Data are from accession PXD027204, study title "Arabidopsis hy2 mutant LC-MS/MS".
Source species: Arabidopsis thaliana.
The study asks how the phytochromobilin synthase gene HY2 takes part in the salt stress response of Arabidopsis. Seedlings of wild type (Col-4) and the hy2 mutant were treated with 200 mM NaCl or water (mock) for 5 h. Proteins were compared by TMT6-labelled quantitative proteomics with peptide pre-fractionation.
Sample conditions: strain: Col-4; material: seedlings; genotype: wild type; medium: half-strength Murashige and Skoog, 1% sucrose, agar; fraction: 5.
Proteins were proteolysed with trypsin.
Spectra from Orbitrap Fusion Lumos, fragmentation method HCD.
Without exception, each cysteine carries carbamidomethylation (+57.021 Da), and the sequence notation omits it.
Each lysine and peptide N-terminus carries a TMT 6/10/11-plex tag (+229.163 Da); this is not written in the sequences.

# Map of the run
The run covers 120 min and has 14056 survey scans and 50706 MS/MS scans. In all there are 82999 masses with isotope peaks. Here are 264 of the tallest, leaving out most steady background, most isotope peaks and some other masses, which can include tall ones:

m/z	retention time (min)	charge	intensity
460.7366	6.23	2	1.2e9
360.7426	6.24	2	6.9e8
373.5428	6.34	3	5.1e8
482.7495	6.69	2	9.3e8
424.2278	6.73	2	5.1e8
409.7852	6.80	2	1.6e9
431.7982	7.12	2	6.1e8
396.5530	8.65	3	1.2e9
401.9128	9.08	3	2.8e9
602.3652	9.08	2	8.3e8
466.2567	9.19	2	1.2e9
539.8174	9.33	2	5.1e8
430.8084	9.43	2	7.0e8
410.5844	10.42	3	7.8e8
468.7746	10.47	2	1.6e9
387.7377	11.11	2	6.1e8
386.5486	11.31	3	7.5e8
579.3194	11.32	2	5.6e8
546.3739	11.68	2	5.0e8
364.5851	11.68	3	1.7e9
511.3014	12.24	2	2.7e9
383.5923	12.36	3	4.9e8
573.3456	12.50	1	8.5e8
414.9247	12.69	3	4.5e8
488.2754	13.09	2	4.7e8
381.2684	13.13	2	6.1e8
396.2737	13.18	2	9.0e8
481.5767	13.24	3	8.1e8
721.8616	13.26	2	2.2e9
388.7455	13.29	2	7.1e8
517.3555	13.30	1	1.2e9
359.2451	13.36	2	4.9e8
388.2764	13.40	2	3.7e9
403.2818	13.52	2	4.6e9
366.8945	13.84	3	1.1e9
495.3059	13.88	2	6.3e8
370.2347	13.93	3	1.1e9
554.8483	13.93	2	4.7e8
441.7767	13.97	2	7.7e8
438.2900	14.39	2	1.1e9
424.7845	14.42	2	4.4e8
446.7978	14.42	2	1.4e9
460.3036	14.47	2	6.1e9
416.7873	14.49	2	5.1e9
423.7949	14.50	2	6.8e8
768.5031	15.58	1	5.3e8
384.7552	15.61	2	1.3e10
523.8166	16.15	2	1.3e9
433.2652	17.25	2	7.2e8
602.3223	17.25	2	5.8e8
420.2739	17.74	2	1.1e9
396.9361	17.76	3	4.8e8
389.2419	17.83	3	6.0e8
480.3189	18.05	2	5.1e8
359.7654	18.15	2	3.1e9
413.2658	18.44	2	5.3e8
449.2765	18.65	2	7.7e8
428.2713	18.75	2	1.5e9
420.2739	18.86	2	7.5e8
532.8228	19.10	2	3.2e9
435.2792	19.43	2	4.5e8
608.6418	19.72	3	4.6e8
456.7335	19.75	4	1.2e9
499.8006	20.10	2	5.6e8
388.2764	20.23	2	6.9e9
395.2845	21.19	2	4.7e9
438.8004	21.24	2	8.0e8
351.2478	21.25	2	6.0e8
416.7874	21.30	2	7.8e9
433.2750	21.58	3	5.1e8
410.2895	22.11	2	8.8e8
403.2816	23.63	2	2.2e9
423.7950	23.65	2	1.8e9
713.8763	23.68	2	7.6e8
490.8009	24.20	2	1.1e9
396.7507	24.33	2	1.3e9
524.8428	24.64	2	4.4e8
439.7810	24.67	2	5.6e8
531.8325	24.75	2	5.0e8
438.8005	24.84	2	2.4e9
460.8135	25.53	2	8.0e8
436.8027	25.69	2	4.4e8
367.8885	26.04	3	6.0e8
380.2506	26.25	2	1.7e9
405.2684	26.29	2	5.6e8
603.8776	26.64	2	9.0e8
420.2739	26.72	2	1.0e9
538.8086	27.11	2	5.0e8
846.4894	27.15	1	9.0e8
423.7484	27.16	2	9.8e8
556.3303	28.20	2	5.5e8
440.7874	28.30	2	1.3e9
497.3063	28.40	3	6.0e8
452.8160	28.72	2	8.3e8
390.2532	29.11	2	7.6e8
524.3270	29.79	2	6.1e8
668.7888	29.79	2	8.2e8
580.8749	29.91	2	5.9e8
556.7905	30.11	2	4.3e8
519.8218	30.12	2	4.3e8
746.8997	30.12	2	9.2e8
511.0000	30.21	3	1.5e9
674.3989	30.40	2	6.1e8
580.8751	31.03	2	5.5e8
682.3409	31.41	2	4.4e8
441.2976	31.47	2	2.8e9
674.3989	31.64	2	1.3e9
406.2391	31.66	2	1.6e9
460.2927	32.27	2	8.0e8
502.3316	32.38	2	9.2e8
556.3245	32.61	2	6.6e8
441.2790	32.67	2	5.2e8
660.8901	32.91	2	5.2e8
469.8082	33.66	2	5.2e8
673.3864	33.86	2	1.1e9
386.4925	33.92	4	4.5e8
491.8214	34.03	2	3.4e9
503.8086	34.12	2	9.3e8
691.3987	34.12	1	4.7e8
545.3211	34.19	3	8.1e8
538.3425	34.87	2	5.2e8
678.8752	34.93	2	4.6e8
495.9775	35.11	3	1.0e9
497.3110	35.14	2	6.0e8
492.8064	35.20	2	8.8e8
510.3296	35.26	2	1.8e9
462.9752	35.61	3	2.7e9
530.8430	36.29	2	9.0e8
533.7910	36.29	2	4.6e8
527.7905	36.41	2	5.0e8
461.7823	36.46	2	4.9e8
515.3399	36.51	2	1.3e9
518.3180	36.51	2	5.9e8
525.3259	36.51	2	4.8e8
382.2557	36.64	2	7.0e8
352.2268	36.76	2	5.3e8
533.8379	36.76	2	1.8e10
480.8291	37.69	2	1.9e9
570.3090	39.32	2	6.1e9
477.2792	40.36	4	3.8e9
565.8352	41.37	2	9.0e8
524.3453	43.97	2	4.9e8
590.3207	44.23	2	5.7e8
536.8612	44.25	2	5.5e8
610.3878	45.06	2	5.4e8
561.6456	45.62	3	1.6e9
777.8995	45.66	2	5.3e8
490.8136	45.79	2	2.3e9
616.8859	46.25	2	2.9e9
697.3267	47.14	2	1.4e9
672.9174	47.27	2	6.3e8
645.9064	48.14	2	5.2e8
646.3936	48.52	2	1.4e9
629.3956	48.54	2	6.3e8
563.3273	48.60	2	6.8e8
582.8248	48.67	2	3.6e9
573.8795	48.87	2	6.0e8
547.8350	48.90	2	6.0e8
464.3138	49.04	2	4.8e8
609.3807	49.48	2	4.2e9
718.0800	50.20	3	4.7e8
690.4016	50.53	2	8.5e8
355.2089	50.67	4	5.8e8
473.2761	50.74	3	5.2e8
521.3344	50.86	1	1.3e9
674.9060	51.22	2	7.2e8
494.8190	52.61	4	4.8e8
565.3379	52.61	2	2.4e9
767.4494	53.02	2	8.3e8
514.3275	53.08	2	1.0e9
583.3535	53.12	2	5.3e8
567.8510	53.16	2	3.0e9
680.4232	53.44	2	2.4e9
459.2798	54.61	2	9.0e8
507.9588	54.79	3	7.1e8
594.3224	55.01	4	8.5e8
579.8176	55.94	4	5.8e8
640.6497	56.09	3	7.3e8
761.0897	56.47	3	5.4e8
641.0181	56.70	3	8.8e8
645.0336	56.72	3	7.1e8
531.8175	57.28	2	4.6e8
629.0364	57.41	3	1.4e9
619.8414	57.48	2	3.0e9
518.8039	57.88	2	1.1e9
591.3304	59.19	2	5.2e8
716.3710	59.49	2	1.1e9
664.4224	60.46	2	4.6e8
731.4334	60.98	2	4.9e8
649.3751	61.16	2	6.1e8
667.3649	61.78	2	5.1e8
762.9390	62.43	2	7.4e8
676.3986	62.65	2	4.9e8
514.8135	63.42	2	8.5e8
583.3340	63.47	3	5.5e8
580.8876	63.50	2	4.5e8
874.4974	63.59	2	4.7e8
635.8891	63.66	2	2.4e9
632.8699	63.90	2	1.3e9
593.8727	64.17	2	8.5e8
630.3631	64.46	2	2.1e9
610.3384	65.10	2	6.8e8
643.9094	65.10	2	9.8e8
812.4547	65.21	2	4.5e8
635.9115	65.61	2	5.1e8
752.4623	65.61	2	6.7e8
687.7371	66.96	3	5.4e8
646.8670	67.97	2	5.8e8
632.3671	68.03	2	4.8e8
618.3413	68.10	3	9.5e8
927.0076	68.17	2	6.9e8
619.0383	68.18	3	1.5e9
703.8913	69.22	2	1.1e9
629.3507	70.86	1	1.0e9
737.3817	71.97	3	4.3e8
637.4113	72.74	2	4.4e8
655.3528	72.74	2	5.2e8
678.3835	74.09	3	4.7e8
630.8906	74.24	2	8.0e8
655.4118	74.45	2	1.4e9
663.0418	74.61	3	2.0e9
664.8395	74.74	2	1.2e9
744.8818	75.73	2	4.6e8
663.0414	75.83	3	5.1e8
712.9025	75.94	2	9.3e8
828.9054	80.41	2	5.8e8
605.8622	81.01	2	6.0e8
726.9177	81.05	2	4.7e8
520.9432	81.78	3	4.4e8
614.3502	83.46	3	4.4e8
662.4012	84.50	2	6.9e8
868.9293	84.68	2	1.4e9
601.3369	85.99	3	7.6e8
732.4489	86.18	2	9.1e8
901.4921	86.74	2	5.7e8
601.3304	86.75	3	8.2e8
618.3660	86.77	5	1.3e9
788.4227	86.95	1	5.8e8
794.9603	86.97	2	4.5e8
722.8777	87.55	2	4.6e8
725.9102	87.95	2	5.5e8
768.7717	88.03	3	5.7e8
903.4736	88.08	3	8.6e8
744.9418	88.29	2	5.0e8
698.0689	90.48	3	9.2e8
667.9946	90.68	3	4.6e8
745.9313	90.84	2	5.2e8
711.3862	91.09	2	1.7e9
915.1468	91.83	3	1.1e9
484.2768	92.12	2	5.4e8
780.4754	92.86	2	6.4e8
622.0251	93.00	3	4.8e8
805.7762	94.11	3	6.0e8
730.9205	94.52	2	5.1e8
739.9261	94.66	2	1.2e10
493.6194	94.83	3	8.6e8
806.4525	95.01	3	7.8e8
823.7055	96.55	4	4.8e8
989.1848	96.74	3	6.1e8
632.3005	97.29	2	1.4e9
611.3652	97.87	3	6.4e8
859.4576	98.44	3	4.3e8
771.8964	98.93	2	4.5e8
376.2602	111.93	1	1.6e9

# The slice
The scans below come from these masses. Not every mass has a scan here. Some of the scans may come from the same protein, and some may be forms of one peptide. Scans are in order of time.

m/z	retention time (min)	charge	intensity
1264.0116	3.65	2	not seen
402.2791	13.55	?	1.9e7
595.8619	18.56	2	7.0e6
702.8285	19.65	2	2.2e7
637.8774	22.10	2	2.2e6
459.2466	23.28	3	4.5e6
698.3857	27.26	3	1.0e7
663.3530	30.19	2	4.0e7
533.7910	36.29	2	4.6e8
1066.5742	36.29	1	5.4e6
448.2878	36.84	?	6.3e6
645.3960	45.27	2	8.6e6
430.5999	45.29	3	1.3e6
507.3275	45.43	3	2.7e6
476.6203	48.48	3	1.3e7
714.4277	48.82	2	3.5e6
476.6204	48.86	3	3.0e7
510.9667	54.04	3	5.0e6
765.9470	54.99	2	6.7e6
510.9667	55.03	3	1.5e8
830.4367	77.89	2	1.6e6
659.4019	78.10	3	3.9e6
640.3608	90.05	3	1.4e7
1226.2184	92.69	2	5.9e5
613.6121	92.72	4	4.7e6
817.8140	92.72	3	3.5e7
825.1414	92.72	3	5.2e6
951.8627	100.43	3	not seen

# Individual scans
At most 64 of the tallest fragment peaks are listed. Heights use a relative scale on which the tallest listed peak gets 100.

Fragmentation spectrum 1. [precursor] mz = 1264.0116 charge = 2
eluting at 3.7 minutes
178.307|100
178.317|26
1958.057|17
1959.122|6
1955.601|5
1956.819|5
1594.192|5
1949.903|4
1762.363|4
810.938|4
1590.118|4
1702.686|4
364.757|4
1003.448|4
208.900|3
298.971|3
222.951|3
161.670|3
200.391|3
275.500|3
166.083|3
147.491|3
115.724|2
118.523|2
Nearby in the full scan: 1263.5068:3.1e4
Identified fragments: none
Likeliest peptide: no peptide assigned

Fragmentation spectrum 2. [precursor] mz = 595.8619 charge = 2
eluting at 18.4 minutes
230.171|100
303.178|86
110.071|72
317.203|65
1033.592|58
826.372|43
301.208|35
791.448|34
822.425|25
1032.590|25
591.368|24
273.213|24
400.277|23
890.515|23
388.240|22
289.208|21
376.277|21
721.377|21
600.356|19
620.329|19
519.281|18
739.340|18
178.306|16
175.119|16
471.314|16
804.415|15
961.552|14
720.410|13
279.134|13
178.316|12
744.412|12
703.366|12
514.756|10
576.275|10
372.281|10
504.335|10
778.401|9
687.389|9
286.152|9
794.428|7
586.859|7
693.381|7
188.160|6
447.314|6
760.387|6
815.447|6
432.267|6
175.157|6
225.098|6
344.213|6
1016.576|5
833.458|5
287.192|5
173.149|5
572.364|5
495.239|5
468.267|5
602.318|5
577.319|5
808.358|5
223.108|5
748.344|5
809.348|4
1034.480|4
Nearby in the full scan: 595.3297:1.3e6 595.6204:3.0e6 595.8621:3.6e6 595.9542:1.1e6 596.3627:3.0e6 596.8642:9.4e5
Identified fragments: tag ion at 230.171; a1 at 273.213; b1 at 301.208; a2 at 372.281; y1 at 376.277; b2 at 400.277; y2 at 447.314; b3 at 471.314; y3 at 504.335; a4 at 572.364; parent-H2O 2+ at 586.859; y4 at 591.368; b4 at 600.356; b5 at 687.389; y5 at 720.410; b6 at 744.412; y6 at 791.448; b7 at 815.447; y7 at 890.515
Likeliest peptide: AVAESGAK
Conf.: almost certain
Alternative assignments: n/a
From: T-complex protein 1 subunit theta (CCT8, Q94K05)
Another precursor seems to contribute: GTMTTTHSYTGDQR (3+), giving y1 at 175.119; y2 at 303.178; b2 at 388.240; b3 at 519.281; y5 at 576.275; b4 at 620.329; b5 at 721.377; y6 at 739.340; b6 at 822.425; y7 at 826.372

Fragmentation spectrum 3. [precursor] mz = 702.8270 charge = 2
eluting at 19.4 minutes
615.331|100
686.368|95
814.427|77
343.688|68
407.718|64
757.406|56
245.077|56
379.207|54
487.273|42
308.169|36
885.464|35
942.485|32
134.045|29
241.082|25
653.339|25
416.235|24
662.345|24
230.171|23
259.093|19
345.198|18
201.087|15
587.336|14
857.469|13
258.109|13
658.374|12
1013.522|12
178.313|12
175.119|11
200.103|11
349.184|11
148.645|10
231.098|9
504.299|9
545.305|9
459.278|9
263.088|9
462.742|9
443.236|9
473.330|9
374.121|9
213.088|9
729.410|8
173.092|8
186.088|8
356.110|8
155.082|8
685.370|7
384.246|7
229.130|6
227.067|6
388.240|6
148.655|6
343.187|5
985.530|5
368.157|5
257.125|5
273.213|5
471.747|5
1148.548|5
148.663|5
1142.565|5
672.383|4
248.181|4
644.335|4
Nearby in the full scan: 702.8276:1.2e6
Identified fragments: y1 at 134.045; int AE-CO at 173.092; int GAG at 186.088; int AQ at 200.103; int AE at 201.087; tag ion at 230.171; int EE-CO at 231.098; int EE-H2O at 241.082; y2-H2O at 245.077; int AGAG at 257.125; int GAE at 258.109; int EE at 259.093; y2 at 263.088; b1 at 345.198; y3-H2O at 374.121; a2 at 388.240; b2 at 416.235; a3 at 459.278; b3 at 487.273; a4 at 587.336; b4 at 615.331; a5 at 658.374; b5 at 686.368; a6 at 729.410; b6 at 757.406; b7 at 814.427; a8 at 857.469; b8 at 885.464; b9 at 942.485; a10 at 985.530; b10 at 1013.522; b11 at 1142.565
Likeliest peptide: DAAQAAGAGAEED
Conf.: almost certain
Alternative assignments: n/a
From: T-complex protein 1 subunit theta (CCT8, Q94K05)

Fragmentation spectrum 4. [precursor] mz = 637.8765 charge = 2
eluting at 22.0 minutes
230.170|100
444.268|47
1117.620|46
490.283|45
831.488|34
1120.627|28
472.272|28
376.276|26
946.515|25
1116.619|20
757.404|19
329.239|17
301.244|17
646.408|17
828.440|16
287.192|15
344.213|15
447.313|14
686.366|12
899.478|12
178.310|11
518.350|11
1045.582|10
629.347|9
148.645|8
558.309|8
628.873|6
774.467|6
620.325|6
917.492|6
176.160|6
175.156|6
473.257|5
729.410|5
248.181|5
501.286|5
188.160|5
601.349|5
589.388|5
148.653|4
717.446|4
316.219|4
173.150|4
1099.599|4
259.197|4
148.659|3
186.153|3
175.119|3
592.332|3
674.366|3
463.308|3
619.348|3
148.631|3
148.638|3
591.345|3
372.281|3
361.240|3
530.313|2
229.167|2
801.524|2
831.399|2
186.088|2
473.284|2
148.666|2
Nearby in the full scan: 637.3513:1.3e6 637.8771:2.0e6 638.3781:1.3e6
Identified fragments: int GGA at 186.088; tag ion at 230.170; a1 at 301.244; b1 at 329.239; y1 at 376.276; b2 at 444.268; y2 at 447.313; b3 at 501.286; y3 at 518.350; a4 at 530.313; b4 at 558.309; y4 at 589.388; a5 at 601.349; parent-H2O 2+ at 628.873; b5 at 629.347; y5 at 646.408; b6 at 686.366; y6 at 717.446; a7 at 729.410; b7 at 757.404; y7 at 774.467; b8 at 828.440; y8 at 831.488; b9 at 899.478; y9 at 946.515
Likeliest peptide: VDGGAGAAAK
Conf.: almost certain
Alternative assignments: n/a
From: HTH TFE/IIEalpha-type domain-containing protein (AXX17_At1g02520, A0A178W3V3)

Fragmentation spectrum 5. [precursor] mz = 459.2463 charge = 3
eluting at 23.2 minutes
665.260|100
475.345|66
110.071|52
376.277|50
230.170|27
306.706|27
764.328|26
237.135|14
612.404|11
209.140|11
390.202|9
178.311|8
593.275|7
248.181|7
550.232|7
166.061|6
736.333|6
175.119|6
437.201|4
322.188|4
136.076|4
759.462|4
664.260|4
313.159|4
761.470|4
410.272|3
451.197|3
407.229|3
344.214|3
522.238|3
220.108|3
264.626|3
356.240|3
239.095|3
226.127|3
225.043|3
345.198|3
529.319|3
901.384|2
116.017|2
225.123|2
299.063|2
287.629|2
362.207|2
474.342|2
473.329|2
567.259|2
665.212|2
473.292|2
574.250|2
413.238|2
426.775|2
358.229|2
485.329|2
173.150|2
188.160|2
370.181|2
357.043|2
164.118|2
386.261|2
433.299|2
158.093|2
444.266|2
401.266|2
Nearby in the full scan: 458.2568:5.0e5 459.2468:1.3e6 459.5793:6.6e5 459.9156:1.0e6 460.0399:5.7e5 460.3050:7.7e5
Identified fragments: immonium H at 110.071; int VH-CO at 209.140; tag ion at 230.170; int VH at 237.135; y3 2+ at 306.706; y4 2+ at 356.240; a1 at 362.207; y1 at 376.277; b1 at 390.202; b5 2+ at 451.197; y2 at 475.345; a2 at 522.238; b2 at 550.232; y3 at 612.404; b3 at 665.260; a4 at 736.333; b4 at 764.328; b5 at 901.384
Likeliest peptide: CCDVHVK
Conf.: almost certain
Alternative assignments: n/a
From: Cysteine and histidine-rich domain-containing protein RAR1 (RAR1, Q9SE33)

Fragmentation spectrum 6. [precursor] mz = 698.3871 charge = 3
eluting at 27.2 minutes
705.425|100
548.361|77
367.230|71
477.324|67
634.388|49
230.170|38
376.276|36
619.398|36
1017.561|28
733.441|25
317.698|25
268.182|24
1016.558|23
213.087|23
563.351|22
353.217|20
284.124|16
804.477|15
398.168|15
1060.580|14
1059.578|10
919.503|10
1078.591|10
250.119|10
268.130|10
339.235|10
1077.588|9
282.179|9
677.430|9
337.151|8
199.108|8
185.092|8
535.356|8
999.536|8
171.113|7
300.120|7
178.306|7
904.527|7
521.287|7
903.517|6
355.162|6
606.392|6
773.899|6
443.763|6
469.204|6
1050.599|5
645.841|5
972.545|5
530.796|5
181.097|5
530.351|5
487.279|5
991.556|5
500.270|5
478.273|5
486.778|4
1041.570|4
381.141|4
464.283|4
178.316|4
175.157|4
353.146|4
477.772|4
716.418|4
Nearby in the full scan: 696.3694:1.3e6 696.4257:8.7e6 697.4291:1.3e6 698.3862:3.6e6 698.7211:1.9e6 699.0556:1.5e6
Identified fragments: int VA at 171.113; int PT-H2O at 181.097; int SP at 185.092; int PT at 199.108; int PD at 213.087; tag ion at 230.170; b3 2+ at 282.179; int PDA at 284.124; int SPD at 300.120; b4 2+ at 317.698; a1 at 339.235; b5 2+ at 353.217; b1 at 367.230; y1 at 376.276; int PDAN at 398.168; b2 at 464.283; int PDANA at 469.204; y2 at 477.324; b8-H2O 2+ at 486.778; b8-H2O 2+ M+1 at 487.279; y8-NH3 2+ at 500.270; y3-H2O at 530.351; a3 at 535.356; y3 at 548.361; b3 at 563.351; a4 at 606.392; y4 at 619.398; b4 at 634.388; a5 at 677.430; b5 at 705.425; y5-NH3 at 716.418; y5 at 733.441; y6 at 804.477; y7 at 919.503; b8-H2O at 972.545; y8-NH3 at 999.536; y8 at 1016.558; y8 M+1 at 1017.561; b9-H2O at 1059.578; b9 at 1077.588; b9 M+1 at 1078.591
Likeliest peptide: HPVAAPTSSPDANAATK
Conf.: almost certain
Alternative assignments: n/a
From: Cysteine and histidine-rich domain-containing protein RAR1 (RAR1, Q9SE33)

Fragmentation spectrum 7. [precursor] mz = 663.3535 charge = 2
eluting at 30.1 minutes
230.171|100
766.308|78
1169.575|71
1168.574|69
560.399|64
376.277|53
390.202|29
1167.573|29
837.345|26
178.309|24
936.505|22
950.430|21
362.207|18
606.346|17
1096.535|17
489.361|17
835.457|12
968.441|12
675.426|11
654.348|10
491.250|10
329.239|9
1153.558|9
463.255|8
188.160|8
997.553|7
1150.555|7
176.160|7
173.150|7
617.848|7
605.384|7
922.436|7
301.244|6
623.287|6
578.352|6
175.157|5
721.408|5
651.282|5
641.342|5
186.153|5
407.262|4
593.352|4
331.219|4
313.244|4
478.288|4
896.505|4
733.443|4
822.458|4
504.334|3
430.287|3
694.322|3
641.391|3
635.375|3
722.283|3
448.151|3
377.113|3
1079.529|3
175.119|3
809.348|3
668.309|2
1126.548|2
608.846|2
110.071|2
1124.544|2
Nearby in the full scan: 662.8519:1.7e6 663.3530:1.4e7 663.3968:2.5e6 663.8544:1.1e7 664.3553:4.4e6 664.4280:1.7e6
Identified fragments: tag ion at 230.171; a1 at 362.207; y1 at 376.277; int TCD at 377.113; b1 at 390.202; int TCDA at 448.151; a2 at 463.255; y2 at 489.361; b2 at 491.250; y3 at 560.399; a3 at 623.287; b3 at 651.282; parent-H2O 2+ at 654.348; y4 at 675.426; b4 at 766.308; a5 at 809.348; y5 at 835.457; b5 at 837.345; a6 at 922.436; y6 at 936.505; b6 at 950.430
Likeliest peptide: CTCDALK
Conf.: almost certain
Alternative assignments: n/a
From: LysM domain-containing GPI-anchored protein 2 (LYM2, O23006)
Another precursor seems to contribute: VTYQTQK (2+), giving b2 at 430.287; y2 at 504.334; b3 at 593.352; y3 at 605.384; b4 at 721.408; y4 at 733.443; b5 at 822.458; y5 at 896.505; y6 at 997.553

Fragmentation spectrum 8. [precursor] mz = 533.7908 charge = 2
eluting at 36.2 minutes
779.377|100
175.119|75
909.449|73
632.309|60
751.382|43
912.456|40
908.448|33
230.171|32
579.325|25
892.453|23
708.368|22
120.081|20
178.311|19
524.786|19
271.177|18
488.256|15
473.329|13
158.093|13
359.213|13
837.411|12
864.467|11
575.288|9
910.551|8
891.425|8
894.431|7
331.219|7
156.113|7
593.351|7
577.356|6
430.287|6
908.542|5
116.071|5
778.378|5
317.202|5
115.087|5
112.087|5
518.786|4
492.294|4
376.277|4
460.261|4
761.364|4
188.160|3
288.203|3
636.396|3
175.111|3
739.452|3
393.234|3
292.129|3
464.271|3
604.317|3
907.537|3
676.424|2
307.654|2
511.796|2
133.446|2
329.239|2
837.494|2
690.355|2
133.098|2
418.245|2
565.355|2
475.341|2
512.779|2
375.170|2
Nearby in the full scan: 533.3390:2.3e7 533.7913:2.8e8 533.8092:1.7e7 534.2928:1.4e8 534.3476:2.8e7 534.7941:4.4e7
Identified fragments: immonium R-NH3 at 112.087; immonium F at 120.081; y1-NH3 at 158.093; y1 at 175.119; tag ion at 230.171; y2-NH3 at 271.177; y2 at 288.203; int SGF at 292.129; a1 at 331.219; b1 at 359.213; y3-NH3 at 418.245; a2 at 460.261; b2 at 488.256; y4 at 492.294; parent-H2O 2+ at 524.786; b3 at 575.288; y5 at 579.325; a4 at 604.317; b4 at 632.309; y6-H2O at 690.355; y6 at 708.368; a5 at 751.382; b5-H2O at 761.364; b5 at 779.377; a6 at 864.467; b6 at 892.453
Likeliest peptide: EESGFLR
Conf.: almost certain
Alternative assignments: n/a
From: Large ribosomal subunit protein uL6c (RPL6, O23049)

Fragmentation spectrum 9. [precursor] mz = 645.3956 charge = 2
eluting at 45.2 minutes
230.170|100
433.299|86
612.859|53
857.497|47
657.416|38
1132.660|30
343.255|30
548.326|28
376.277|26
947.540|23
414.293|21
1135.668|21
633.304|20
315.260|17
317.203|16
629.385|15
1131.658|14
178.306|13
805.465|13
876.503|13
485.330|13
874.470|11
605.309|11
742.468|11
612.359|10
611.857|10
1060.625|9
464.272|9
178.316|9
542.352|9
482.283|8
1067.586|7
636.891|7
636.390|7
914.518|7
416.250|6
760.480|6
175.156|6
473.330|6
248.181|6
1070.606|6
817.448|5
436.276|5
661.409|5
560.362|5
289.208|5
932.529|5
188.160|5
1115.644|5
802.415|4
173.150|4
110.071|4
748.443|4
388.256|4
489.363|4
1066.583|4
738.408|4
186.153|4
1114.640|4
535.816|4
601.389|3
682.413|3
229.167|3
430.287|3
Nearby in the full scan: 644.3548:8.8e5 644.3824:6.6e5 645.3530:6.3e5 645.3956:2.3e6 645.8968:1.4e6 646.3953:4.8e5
Identified fragments: tag ion at 230.170; a1 at 315.260; b1 at 343.255; y1 at 376.277; b2 at 414.293; y2 at 433.299; b3 at 485.330; b4 at 542.352; y3 at 548.326; a5 at 601.389; b5 at 629.385; parent-H2O 2+ at 636.390; parent-H2O 2+ M+1 at 636.891; y4 at 661.409; b6 at 742.468; y5 at 748.443; y6 at 805.465; b7 at 857.497; y7 at 876.503; b8 at 914.518; y8 at 947.540
Likeliest peptide: LAAGSLN(+0.98)GK
Conf.: almost certain
Alternative assignments: n/a
From: Protein SEH1 (SEH1, Q93VR9)

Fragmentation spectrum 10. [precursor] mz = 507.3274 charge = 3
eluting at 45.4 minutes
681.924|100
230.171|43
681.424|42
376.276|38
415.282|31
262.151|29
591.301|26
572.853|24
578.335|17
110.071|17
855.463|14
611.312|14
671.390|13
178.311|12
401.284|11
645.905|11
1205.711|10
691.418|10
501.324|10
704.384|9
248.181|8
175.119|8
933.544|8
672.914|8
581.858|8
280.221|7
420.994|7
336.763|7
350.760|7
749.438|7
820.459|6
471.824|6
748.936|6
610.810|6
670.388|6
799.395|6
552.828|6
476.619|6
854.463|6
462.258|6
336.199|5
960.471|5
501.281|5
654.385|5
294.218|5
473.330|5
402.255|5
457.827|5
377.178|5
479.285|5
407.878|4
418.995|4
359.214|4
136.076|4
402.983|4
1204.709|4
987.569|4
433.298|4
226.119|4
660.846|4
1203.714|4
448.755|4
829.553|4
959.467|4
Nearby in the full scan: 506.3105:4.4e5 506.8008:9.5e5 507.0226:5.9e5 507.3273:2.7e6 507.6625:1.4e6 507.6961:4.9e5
Identified fragments: tag ion at 230.171; b1 2+ at 294.218; b2 2+ at 350.760; y1 at 376.276; b3 2+ at 415.282; b4 2+ at 471.824; parent-H2O 3+ at 501.324; b6 2+ at 572.853; y3 at 578.335; y4 at 691.418; y5 at 820.459; b3 at 829.553; y6 at 933.544
Likeliest peptide: KLEISDK
Conf.: about even
Alternative assignments: KLELSDK (about even)
The I/L forms fit the peaks equally well.
From: Probable thylakoidal processing peptidase 2, chloroplastic (TPP2, Q9M9Z2) (or a close relative)
Another precursor seems to contribute: MTEIVHQRPPIDDSR (4+), giving y1 at 175.119; y2 at 262.151; y3 at 377.178; b2 at 462.258; b3 at 591.301; b4 at 704.384; y7 at 799.395

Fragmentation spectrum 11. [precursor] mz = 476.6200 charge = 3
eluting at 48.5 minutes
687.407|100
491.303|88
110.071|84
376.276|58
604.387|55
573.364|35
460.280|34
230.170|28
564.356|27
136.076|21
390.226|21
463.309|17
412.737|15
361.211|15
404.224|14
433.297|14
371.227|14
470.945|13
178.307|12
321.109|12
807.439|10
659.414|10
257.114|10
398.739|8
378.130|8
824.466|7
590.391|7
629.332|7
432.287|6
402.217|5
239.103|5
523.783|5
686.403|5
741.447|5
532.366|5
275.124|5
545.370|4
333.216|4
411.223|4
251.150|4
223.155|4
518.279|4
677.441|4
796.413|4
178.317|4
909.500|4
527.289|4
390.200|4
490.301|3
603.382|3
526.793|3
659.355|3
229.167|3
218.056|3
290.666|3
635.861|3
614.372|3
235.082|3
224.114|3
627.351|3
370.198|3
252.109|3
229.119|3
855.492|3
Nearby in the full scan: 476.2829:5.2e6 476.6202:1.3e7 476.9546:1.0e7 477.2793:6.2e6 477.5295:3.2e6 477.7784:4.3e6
Identified fragments: immonium H at 110.071; int HL-CO at 223.155; int NH-CO at 224.114; int LD at 229.119; tag ion at 230.170; int HL at 251.150; int NH at 252.109; a1 at 333.216; b1 at 361.211; y4 2+ at 371.227; y1 at 376.276; b5-NH3 2+ at 404.224; b5 2+ at 412.737; a2 at 432.287; b2 at 460.280; parent-NH3 3+ at 470.945; y2 at 491.303; b7-NH3 2+ at 518.279; b7 2+ at 526.793; a3 at 545.370; b3 at 573.364; y3 at 604.387; a4 at 659.414; b4 at 687.407; y4 at 741.447; b5-NH3 at 807.439; b5 at 824.466; y5 at 855.492
Likeliest peptide: MVINHLDK
Conf.: almost certain
Alternative assignments: n/a
From: T-complex protein 1 subunit theta (CCT8, Q94K05)
Another precursor seems to contribute: LSGGDHIHAGTVVGK (4+), giving y2 at 433.297; y3 at 532.366; b5 at 659.355; b6 at 796.413; b7 at 909.500

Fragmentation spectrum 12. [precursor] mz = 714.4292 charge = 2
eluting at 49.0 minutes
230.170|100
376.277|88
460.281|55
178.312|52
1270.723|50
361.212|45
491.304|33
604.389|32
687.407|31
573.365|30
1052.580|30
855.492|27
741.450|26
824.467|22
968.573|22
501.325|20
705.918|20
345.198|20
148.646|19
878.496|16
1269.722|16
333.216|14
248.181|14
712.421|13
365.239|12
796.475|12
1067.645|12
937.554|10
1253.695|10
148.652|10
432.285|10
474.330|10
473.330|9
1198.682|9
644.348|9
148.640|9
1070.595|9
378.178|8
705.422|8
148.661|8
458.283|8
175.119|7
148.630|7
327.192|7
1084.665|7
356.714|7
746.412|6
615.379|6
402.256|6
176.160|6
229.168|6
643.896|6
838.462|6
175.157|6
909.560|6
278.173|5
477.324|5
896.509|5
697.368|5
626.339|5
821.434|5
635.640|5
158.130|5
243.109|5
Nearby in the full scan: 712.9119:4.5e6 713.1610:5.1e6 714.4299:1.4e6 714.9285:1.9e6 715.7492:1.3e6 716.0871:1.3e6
Same neutral mass as scan 11, at another charge and at about the same time. The peaks in common include scan 11's b3, b4, b5, y1, y2, y3, y4 and y5.
Identified fragments: tag ion at 230.170; a1 at 333.216; b1 at 361.212; y1 at 376.277; a2 at 432.285; b2 at 460.281; y2 at 491.304; b3 at 573.365; y3 at 604.389; b4 at 687.407; parent-H2O 2+ at 705.422; parent-NH3 2+ at 705.918; y4 at 741.450; a5 at 796.475; b5 at 824.467; y5-NH3 at 838.462; y5 at 855.492; a6 at 909.560; b6 at 937.554; y6 at 968.573; b7 at 1052.580; y7 at 1067.645
Likeliest peptide: MVINHLDK
Conf.: almost certain
Alternative assignments: n/a
From: T-complex protein 1 subunit theta (CCT8, Q94K05)

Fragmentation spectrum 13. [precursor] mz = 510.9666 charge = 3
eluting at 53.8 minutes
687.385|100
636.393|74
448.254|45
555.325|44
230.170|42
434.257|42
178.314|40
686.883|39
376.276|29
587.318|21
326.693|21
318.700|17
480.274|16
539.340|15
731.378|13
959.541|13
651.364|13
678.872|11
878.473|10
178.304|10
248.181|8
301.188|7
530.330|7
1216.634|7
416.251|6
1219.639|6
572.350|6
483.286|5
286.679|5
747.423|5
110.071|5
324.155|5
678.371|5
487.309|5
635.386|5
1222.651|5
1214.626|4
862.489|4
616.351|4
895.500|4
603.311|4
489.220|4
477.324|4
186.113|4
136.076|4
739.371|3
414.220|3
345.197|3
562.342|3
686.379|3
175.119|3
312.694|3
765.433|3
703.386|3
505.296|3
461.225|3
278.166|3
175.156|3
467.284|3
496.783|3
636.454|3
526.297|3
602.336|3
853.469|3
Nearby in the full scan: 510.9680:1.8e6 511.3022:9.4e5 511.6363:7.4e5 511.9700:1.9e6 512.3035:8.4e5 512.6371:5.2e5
Identified fragments: immonium Y at 136.076; tag ion at 230.170; b2-NH3 2+ at 278.166; b2 2+ at 286.679; y3 2+ at 318.700; int PPE at 324.155; b3-NH3 2+ at 326.693; y1 at 376.276; b1 at 416.251; b5 2+ at 448.254; y6 2+ at 480.274; b6 2+ at 496.783; parent-NH3 3+ at 505.296; y2 at 539.340; b2-NH3 at 555.325; b2 at 572.350; y3 at 636.393; y4-H2O at 747.423; y4 at 765.433; y5 at 862.489; b5-NH3 at 878.473; b5 at 895.500; y6 at 959.541
Likeliest peptide: WRPPEPYK
Conf.: almost certain
Alternative assignments: n/a
From: Large ribosomal subunit protein uL6c (RPL6, O23049)

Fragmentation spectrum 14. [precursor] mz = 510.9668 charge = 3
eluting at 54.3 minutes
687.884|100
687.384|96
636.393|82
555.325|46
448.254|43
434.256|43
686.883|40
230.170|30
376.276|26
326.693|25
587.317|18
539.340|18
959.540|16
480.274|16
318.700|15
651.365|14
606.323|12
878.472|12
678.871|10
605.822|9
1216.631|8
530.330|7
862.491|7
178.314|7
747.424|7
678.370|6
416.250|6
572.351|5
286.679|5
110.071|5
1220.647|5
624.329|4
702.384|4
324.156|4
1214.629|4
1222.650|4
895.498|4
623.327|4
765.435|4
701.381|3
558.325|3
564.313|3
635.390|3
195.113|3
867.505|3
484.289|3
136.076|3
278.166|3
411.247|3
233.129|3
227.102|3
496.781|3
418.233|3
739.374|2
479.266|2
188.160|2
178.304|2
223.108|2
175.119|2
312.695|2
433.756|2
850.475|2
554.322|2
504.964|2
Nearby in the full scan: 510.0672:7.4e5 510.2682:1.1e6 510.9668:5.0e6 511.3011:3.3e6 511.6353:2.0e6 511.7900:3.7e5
Same precursor as scan 13. The peaks in common include that scan's y1, y2, y3, y3 2+, y4, y5, y6 and y6 2+.
Identified fragments: immonium Y at 136.076; int PP at 195.113; int PE at 227.102; tag ion at 230.170; b2-NH3 2+ at 278.166; b2 2+ at 286.679; y3 2+ at 318.700; int PPE at 324.156; b3-NH3 2+ at 326.693; y1 at 376.276; b1 at 416.250; b5 2+ at 448.254; y6 2+ at 480.274; b6 2+ at 496.781; parent-H2O 3+ at 504.964; y2 at 539.340; b2-NH3 at 555.325; y7 2+ at 558.325; b2 at 572.351; y3 at 636.393; y4-H2O at 747.424; y4 at 765.435; y5 at 862.491; a5 at 867.505; b5-NH3 at 878.472; b5 at 895.498; y6 at 959.540
Likeliest peptide: WRPPEPYK
Conf.: almost certain
Alternative assignments: n/a
From: Large ribosomal subunit protein uL6c (RPL6, O23049)

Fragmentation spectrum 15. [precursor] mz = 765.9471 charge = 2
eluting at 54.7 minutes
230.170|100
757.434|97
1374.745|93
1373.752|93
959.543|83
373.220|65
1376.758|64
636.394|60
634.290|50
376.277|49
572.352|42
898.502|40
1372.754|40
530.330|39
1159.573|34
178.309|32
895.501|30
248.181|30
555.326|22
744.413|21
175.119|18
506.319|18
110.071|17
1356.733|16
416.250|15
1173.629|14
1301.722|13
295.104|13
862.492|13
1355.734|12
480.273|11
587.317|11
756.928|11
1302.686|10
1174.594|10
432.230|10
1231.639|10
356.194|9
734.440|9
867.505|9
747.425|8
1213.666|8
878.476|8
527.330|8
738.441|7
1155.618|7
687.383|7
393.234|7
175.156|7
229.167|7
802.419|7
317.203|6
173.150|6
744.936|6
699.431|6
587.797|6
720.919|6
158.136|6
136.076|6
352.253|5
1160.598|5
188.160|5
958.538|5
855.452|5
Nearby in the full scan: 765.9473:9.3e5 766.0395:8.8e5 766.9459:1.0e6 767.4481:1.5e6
The same neutral mass as scan 14, in a different charge state and at about the same time. Recurring here: scan 14's b1, b2, b5, y1, y3, y5, y6 and y6 2+.
Identified fragments: immonium Y at 136.076; tag ion at 230.170; y1 at 376.277; b1 at 416.250; y6 2+ at 480.273; b2-NH3 at 555.326; b2 at 572.352; y3 at 636.394; y4-H2O at 747.425; parent-NH3 2+ at 757.434; y5 at 862.492; a5 at 867.505; b5-NH3 at 878.476; b5 at 895.501; y6 at 959.543; b7 at 1155.618
Likeliest peptide: WRPPEPYK
Conf.: highly likely
Alternative assignments: n/a
From: Large ribosomal subunit protein uL6c (RPL6, O23049)

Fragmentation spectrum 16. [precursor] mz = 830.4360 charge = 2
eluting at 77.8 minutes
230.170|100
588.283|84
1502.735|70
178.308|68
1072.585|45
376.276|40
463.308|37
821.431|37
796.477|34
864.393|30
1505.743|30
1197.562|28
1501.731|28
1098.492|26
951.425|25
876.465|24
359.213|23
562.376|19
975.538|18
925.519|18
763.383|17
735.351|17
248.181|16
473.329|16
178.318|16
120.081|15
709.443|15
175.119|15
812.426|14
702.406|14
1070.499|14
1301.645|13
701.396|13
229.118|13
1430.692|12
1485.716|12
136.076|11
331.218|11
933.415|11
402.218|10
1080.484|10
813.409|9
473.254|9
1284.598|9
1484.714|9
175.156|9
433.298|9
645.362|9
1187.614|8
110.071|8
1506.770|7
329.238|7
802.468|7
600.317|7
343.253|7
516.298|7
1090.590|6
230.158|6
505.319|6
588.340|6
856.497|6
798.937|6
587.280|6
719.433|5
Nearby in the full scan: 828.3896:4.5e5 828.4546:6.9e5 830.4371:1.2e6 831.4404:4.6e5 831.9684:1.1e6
Identified fragments: immonium F at 120.081; tag ion at 230.170; a1 at 331.218; b1 at 359.213; y1 at 376.276; y2 at 463.308; b2 at 473.254; y3 at 562.376; b3 at 588.283; y4 at 709.443; b4 at 735.351; y5 at 796.477; parent-H2O 2+ at 821.431; b5 at 864.393; y6 at 925.519; b6-H2O at 933.415; b6 at 951.425; a7 at 1070.499; y7 at 1072.585; b7-H2O at 1080.484; b7 at 1098.492; y8 at 1187.614; b8 at 1197.562; b9 at 1284.598; y9 at 1301.645
Likeliest peptide: ENDFESFVSK
Conf.: almost certain
Alternative assignments: n/a
From: WPP domain-interacting tail-anchored protein 1 (WIT1, Q8L7E5)

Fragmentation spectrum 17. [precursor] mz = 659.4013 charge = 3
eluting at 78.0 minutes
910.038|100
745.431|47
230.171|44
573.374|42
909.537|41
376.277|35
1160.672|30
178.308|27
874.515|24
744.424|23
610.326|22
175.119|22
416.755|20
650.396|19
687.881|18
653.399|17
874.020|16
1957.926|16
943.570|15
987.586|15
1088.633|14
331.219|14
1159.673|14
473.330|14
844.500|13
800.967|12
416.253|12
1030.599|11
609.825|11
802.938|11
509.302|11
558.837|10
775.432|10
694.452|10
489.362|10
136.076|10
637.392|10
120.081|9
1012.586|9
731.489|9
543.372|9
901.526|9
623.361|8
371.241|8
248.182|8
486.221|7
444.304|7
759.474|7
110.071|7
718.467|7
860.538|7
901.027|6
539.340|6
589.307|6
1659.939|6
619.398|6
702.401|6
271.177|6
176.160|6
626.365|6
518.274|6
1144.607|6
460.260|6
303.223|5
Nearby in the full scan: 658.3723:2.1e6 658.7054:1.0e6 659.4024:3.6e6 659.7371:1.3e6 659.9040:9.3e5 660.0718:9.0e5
Identified fragments: tag ion at 230.171; a1 at 303.223; b1 at 331.219; y1 at 376.277; b2 at 460.260; y2 at 489.362; b5 2+ at 509.302; b6 2+ at 558.837; b3 at 589.307; b7 2+ at 623.361; parent-H2O 3+ at 653.399; b8 2+ at 687.881; y8 2+ at 694.452; y4 at 731.489; b9 2+ at 744.424; b10 2+ at 800.967; y5 at 860.538
Likeliest peptide: TEEAKVEELIK
Conf.: almost certain
Alternative assignments: n/a
From: T-complex protein 1 subunit theta (CCT8, Q94K05)

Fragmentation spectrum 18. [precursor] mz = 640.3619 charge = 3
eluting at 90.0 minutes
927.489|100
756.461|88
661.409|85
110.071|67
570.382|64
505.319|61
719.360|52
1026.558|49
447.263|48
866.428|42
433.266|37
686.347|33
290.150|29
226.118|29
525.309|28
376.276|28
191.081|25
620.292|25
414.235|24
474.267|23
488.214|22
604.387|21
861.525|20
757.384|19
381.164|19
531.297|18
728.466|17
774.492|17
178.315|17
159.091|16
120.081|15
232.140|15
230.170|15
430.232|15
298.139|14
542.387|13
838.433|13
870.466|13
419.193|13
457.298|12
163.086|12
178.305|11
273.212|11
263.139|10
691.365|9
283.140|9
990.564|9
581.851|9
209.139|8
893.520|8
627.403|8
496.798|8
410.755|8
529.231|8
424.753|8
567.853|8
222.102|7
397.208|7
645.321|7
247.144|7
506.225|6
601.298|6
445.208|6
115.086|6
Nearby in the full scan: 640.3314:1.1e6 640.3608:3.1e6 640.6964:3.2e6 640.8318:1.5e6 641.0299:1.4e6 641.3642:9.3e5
Identified fragments: immonium H at 110.071; immonium W at 159.091; tag ion at 230.170; y2 at 232.140; int LAPD at 397.208; b6 2+ at 447.263; b3 at 457.298; y4 at 474.267; b7 2+ at 496.798; b8 2+ at 525.309; a4 at 542.387; b4 at 570.382; b9 2+ at 581.851; y6 at 686.347; a5 at 728.466; b5 at 756.461; y7 at 757.384; y8 at 870.466; b6 at 893.520; y9 at 927.489; y10 at 1026.558
Likeliest peptide: GIGIWHVGLAPDLEGR
Conf.: almost certain
Alternative assignments: n/a
From: Protein SEH1 (SEH1, Q93VR9)

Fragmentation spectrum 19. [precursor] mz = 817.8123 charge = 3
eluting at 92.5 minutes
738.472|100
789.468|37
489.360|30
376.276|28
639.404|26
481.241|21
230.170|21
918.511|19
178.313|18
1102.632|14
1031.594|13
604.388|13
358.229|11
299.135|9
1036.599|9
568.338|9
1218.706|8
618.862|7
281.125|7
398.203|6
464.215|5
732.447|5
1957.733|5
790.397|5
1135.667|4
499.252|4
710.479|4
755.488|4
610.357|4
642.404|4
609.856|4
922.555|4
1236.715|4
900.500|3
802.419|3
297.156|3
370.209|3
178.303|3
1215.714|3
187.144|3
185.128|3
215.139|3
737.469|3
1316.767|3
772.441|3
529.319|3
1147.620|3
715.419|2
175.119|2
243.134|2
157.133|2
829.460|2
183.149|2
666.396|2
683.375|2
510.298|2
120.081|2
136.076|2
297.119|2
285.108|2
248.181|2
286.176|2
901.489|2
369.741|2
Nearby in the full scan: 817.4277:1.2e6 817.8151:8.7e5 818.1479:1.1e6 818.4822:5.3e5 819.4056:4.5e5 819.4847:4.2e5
Identified fragments: int IA-CO at 157.133; int IA at 185.128; int TI-CO at 187.144; int TI at 215.139; tag ion at 230.170; int LE at 243.134; int PSN-H2O at 281.125; int TIA at 286.176; int PSN at 299.135; b1 at 358.229; y1 at 376.276; int VPSN at 398.203; y2 at 489.360; int PSNVT at 499.252; y3 at 604.388; b4 at 639.404; a5 at 710.479; y4-NH3 at 715.419; y4 at 732.447; b5 at 738.472; y5-NH3 at 772.441; y5 at 789.468; y6-H2O at 900.500; y6-NH3 at 901.489; y6 at 918.511; b7 at 922.555; y7 at 1031.594; b8 at 1036.599; y8 at 1102.632; b9 at 1135.667; y9 at 1215.714; b10-H2O at 1218.706; b10 at 1236.715; y10 at 1316.767
Likeliest peptide: QPIAVPSNVTIALEGQDLK
Conf.: almost certain
Alternative assignments: n/a
From: Large ribosomal subunit protein uL6c (RPL6, O23049)

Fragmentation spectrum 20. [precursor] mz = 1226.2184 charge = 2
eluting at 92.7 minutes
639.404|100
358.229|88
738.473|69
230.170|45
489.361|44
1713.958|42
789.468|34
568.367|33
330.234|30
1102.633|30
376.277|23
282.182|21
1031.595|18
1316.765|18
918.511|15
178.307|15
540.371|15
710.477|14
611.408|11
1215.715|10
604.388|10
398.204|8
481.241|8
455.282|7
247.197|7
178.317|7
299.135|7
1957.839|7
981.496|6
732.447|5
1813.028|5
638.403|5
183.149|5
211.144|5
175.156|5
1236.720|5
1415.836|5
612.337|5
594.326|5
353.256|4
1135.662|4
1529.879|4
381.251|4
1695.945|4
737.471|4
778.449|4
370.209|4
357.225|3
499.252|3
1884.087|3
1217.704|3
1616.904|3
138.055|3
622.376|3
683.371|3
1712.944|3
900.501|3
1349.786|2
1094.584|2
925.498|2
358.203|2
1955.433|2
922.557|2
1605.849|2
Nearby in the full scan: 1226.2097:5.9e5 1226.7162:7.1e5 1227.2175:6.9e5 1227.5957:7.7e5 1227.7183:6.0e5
Same neutral mass as scan 19, at another charge and at about the same time. Shared peaks include scan 19's y3, y4, y5, y6, y7, y8, y9 and y10.
Identified fragments: int PI-CO at 183.149; int PI at 211.144; tag ion at 230.170; int PIA at 282.182; int PSN at 299.135; a1 at 330.234; b1 at 358.229; y1 at 376.277; int PIAV at 381.251; int VPSN at 398.204; b2 at 455.282; y2 at 489.361; int PSNVT at 499.252; a3 at 540.371; b3 at 568.367; y3 at 604.388; a4 at 611.408; int PSNVTI at 612.337; b4-NH3 at 622.376; b4 at 639.404; a5 at 710.477; y4 at 732.447; b5 at 738.473; y5 at 789.468; y6-H2O at 900.501; y6 at 918.511; b7 at 922.557; y7 at 1031.595; y8 at 1102.633; b9 at 1135.662; y9 at 1215.715; parent-NH3 2+ at 1217.704; b10 at 1236.720; y10 at 1316.765; y11 at 1415.836; y12 at 1529.879; y13 at 1616.904; y14-H2O at 1695.945; y14 at 1713.958; y15 at 1813.028
Likeliest peptide: QPIAVPSNVTIALEGQDLK
Conf.: almost certain
Alternative assignments: n/a
From: Large ribosomal subunit protein uL6c (RPL6, O23049)

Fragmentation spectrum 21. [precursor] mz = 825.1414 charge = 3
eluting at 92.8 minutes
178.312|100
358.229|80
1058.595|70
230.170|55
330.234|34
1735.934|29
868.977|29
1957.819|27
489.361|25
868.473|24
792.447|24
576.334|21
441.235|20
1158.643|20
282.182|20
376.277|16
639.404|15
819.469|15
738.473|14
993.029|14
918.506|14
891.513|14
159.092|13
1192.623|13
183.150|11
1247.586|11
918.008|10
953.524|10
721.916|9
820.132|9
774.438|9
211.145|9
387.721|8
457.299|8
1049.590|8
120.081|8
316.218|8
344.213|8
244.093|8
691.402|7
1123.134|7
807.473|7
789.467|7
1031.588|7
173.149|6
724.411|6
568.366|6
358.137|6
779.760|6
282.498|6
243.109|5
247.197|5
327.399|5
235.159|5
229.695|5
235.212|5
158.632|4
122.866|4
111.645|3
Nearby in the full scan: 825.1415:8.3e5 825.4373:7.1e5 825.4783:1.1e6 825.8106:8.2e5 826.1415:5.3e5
Identified fragments: none
Likeliest peptide: unidentified

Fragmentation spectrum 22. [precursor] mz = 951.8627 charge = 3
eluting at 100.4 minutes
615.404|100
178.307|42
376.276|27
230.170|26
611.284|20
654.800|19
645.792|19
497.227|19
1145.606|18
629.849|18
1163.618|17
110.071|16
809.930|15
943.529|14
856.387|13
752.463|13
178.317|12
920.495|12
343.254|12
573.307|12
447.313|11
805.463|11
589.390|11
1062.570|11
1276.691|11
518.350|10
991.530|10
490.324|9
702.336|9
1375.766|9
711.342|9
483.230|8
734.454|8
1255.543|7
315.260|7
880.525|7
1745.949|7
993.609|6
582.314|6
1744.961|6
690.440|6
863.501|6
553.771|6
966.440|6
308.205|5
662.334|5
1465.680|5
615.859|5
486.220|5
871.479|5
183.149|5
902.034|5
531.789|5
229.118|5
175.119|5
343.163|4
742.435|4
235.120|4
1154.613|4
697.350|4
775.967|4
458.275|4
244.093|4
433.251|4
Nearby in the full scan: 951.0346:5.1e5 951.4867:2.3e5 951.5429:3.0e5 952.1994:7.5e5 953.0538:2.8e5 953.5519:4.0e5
Identified fragments: immonium H at 110.071; tag ion at 230.170; int HP at 235.120; int NE at 244.093; y4 2+ at 308.205; a1 at 315.260; int VNE at 343.163; b1 at 343.254; y1 at 376.276; y2 at 447.313; int NELE at 486.220; b2 at 490.324; y3 at 518.350; b3 at 589.390; y4 at 615.404; b4 at 690.440; y5 at 752.463; b5 at 805.463; y6-NH3 at 863.501; y6 at 880.525; b6 at 920.495; b7 at 991.530; y7 at 993.609; b8 at 1062.570; b9-H2O at 1145.606; b9 at 1163.618; b10 at 1276.691; b11 at 1375.766
Likeliest peptide: LFVTN(+0.98)DAATIVNELEIQHPAAK
Conf.: almost certain
Alternative assignments: n/a
From: T-complex protein 1 subunit theta (CCT8, Q94K05)

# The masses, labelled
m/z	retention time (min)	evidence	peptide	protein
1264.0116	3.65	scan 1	unknown	-
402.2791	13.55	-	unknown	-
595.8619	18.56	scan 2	AVAESGAK	CCT8
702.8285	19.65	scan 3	DAAQAAGAGAEED	CCT8
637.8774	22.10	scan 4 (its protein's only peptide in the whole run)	VDGGAGAAAK	HTH TFE/IIEalpha-type domain-containing protein (A0A178W3V3) (rests on one peptide)
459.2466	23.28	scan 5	CCDVHVK	RAR1
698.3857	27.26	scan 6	HPVAAPTSSPDANAATK	RAR1
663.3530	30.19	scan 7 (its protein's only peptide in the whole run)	CTCDALK	LYM2 (rests on one peptide)
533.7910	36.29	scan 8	EESGFLR	RPL6
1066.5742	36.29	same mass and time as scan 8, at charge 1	EESGFLR	RPL6
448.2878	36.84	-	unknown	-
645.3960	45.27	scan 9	LAAGSLN(+0.98)GK	SEH1
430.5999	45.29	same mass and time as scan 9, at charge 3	LAAGSLN(+0.98)GK	SEH1
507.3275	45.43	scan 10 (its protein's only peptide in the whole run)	KLEISDK (I or L uncertain)	TPP2 (or a close relative) (rests on one peptide)
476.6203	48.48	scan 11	MVINHLDK	CCT8
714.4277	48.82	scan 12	MVINHLDK	CCT8
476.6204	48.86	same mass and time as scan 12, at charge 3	MVINHLDK	CCT8
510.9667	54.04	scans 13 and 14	WRPPEPYK	RPL6
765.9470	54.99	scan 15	WRPPEPYK	RPL6
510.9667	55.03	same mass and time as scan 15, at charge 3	WRPPEPYK	RPL6
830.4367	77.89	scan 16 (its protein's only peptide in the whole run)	ENDFESFVSK	WIT1 (rests on one peptide)
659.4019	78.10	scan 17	TEEAKVEELIK	CCT8
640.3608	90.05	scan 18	GIGIWHVGLAPDLEGR	SEH1
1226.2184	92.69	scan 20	QPIAVPSNVTIALEGQDLK	RPL6
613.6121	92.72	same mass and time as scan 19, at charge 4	QPIAVPSNVTIALEGQDLK	RPL6
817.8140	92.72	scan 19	QPIAVPSNVTIALEGQDLK	RPL6
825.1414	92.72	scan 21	unknown	-
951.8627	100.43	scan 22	LFVTN(+0.98)DAATIVNELEIQHPAAK	CCT8

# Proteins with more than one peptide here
- Scans 2, 3, 11, 12, 17 and 22: 5 peptides of T-complex protein 1 subunit theta (CCT8, Q94K05). These scans cover residues 55-84, 274-292 and 537-549 of its 549 residues.
- Scans 5 and 6: 2 peptides of Cysteine and histidine-rich domain-containing protein RAR1 (RAR1, Q9SE33). These scans cover residues 85-101 and 196-202 of its 226 residues.
- Scans 8, 13, 14, 15, 19 and 20: 3 peptides of Large ribosomal subunit protein uL6c (RPL6, O23049). These scans cover residues 49-67, 88-94 and 194-201 of its 223 residues.
- Scans 9 and 18: 2 peptides of Protein SEH1 (SEH1, Q93VR9). These scans cover residues 24-32 and 252-267 of its 326 residues.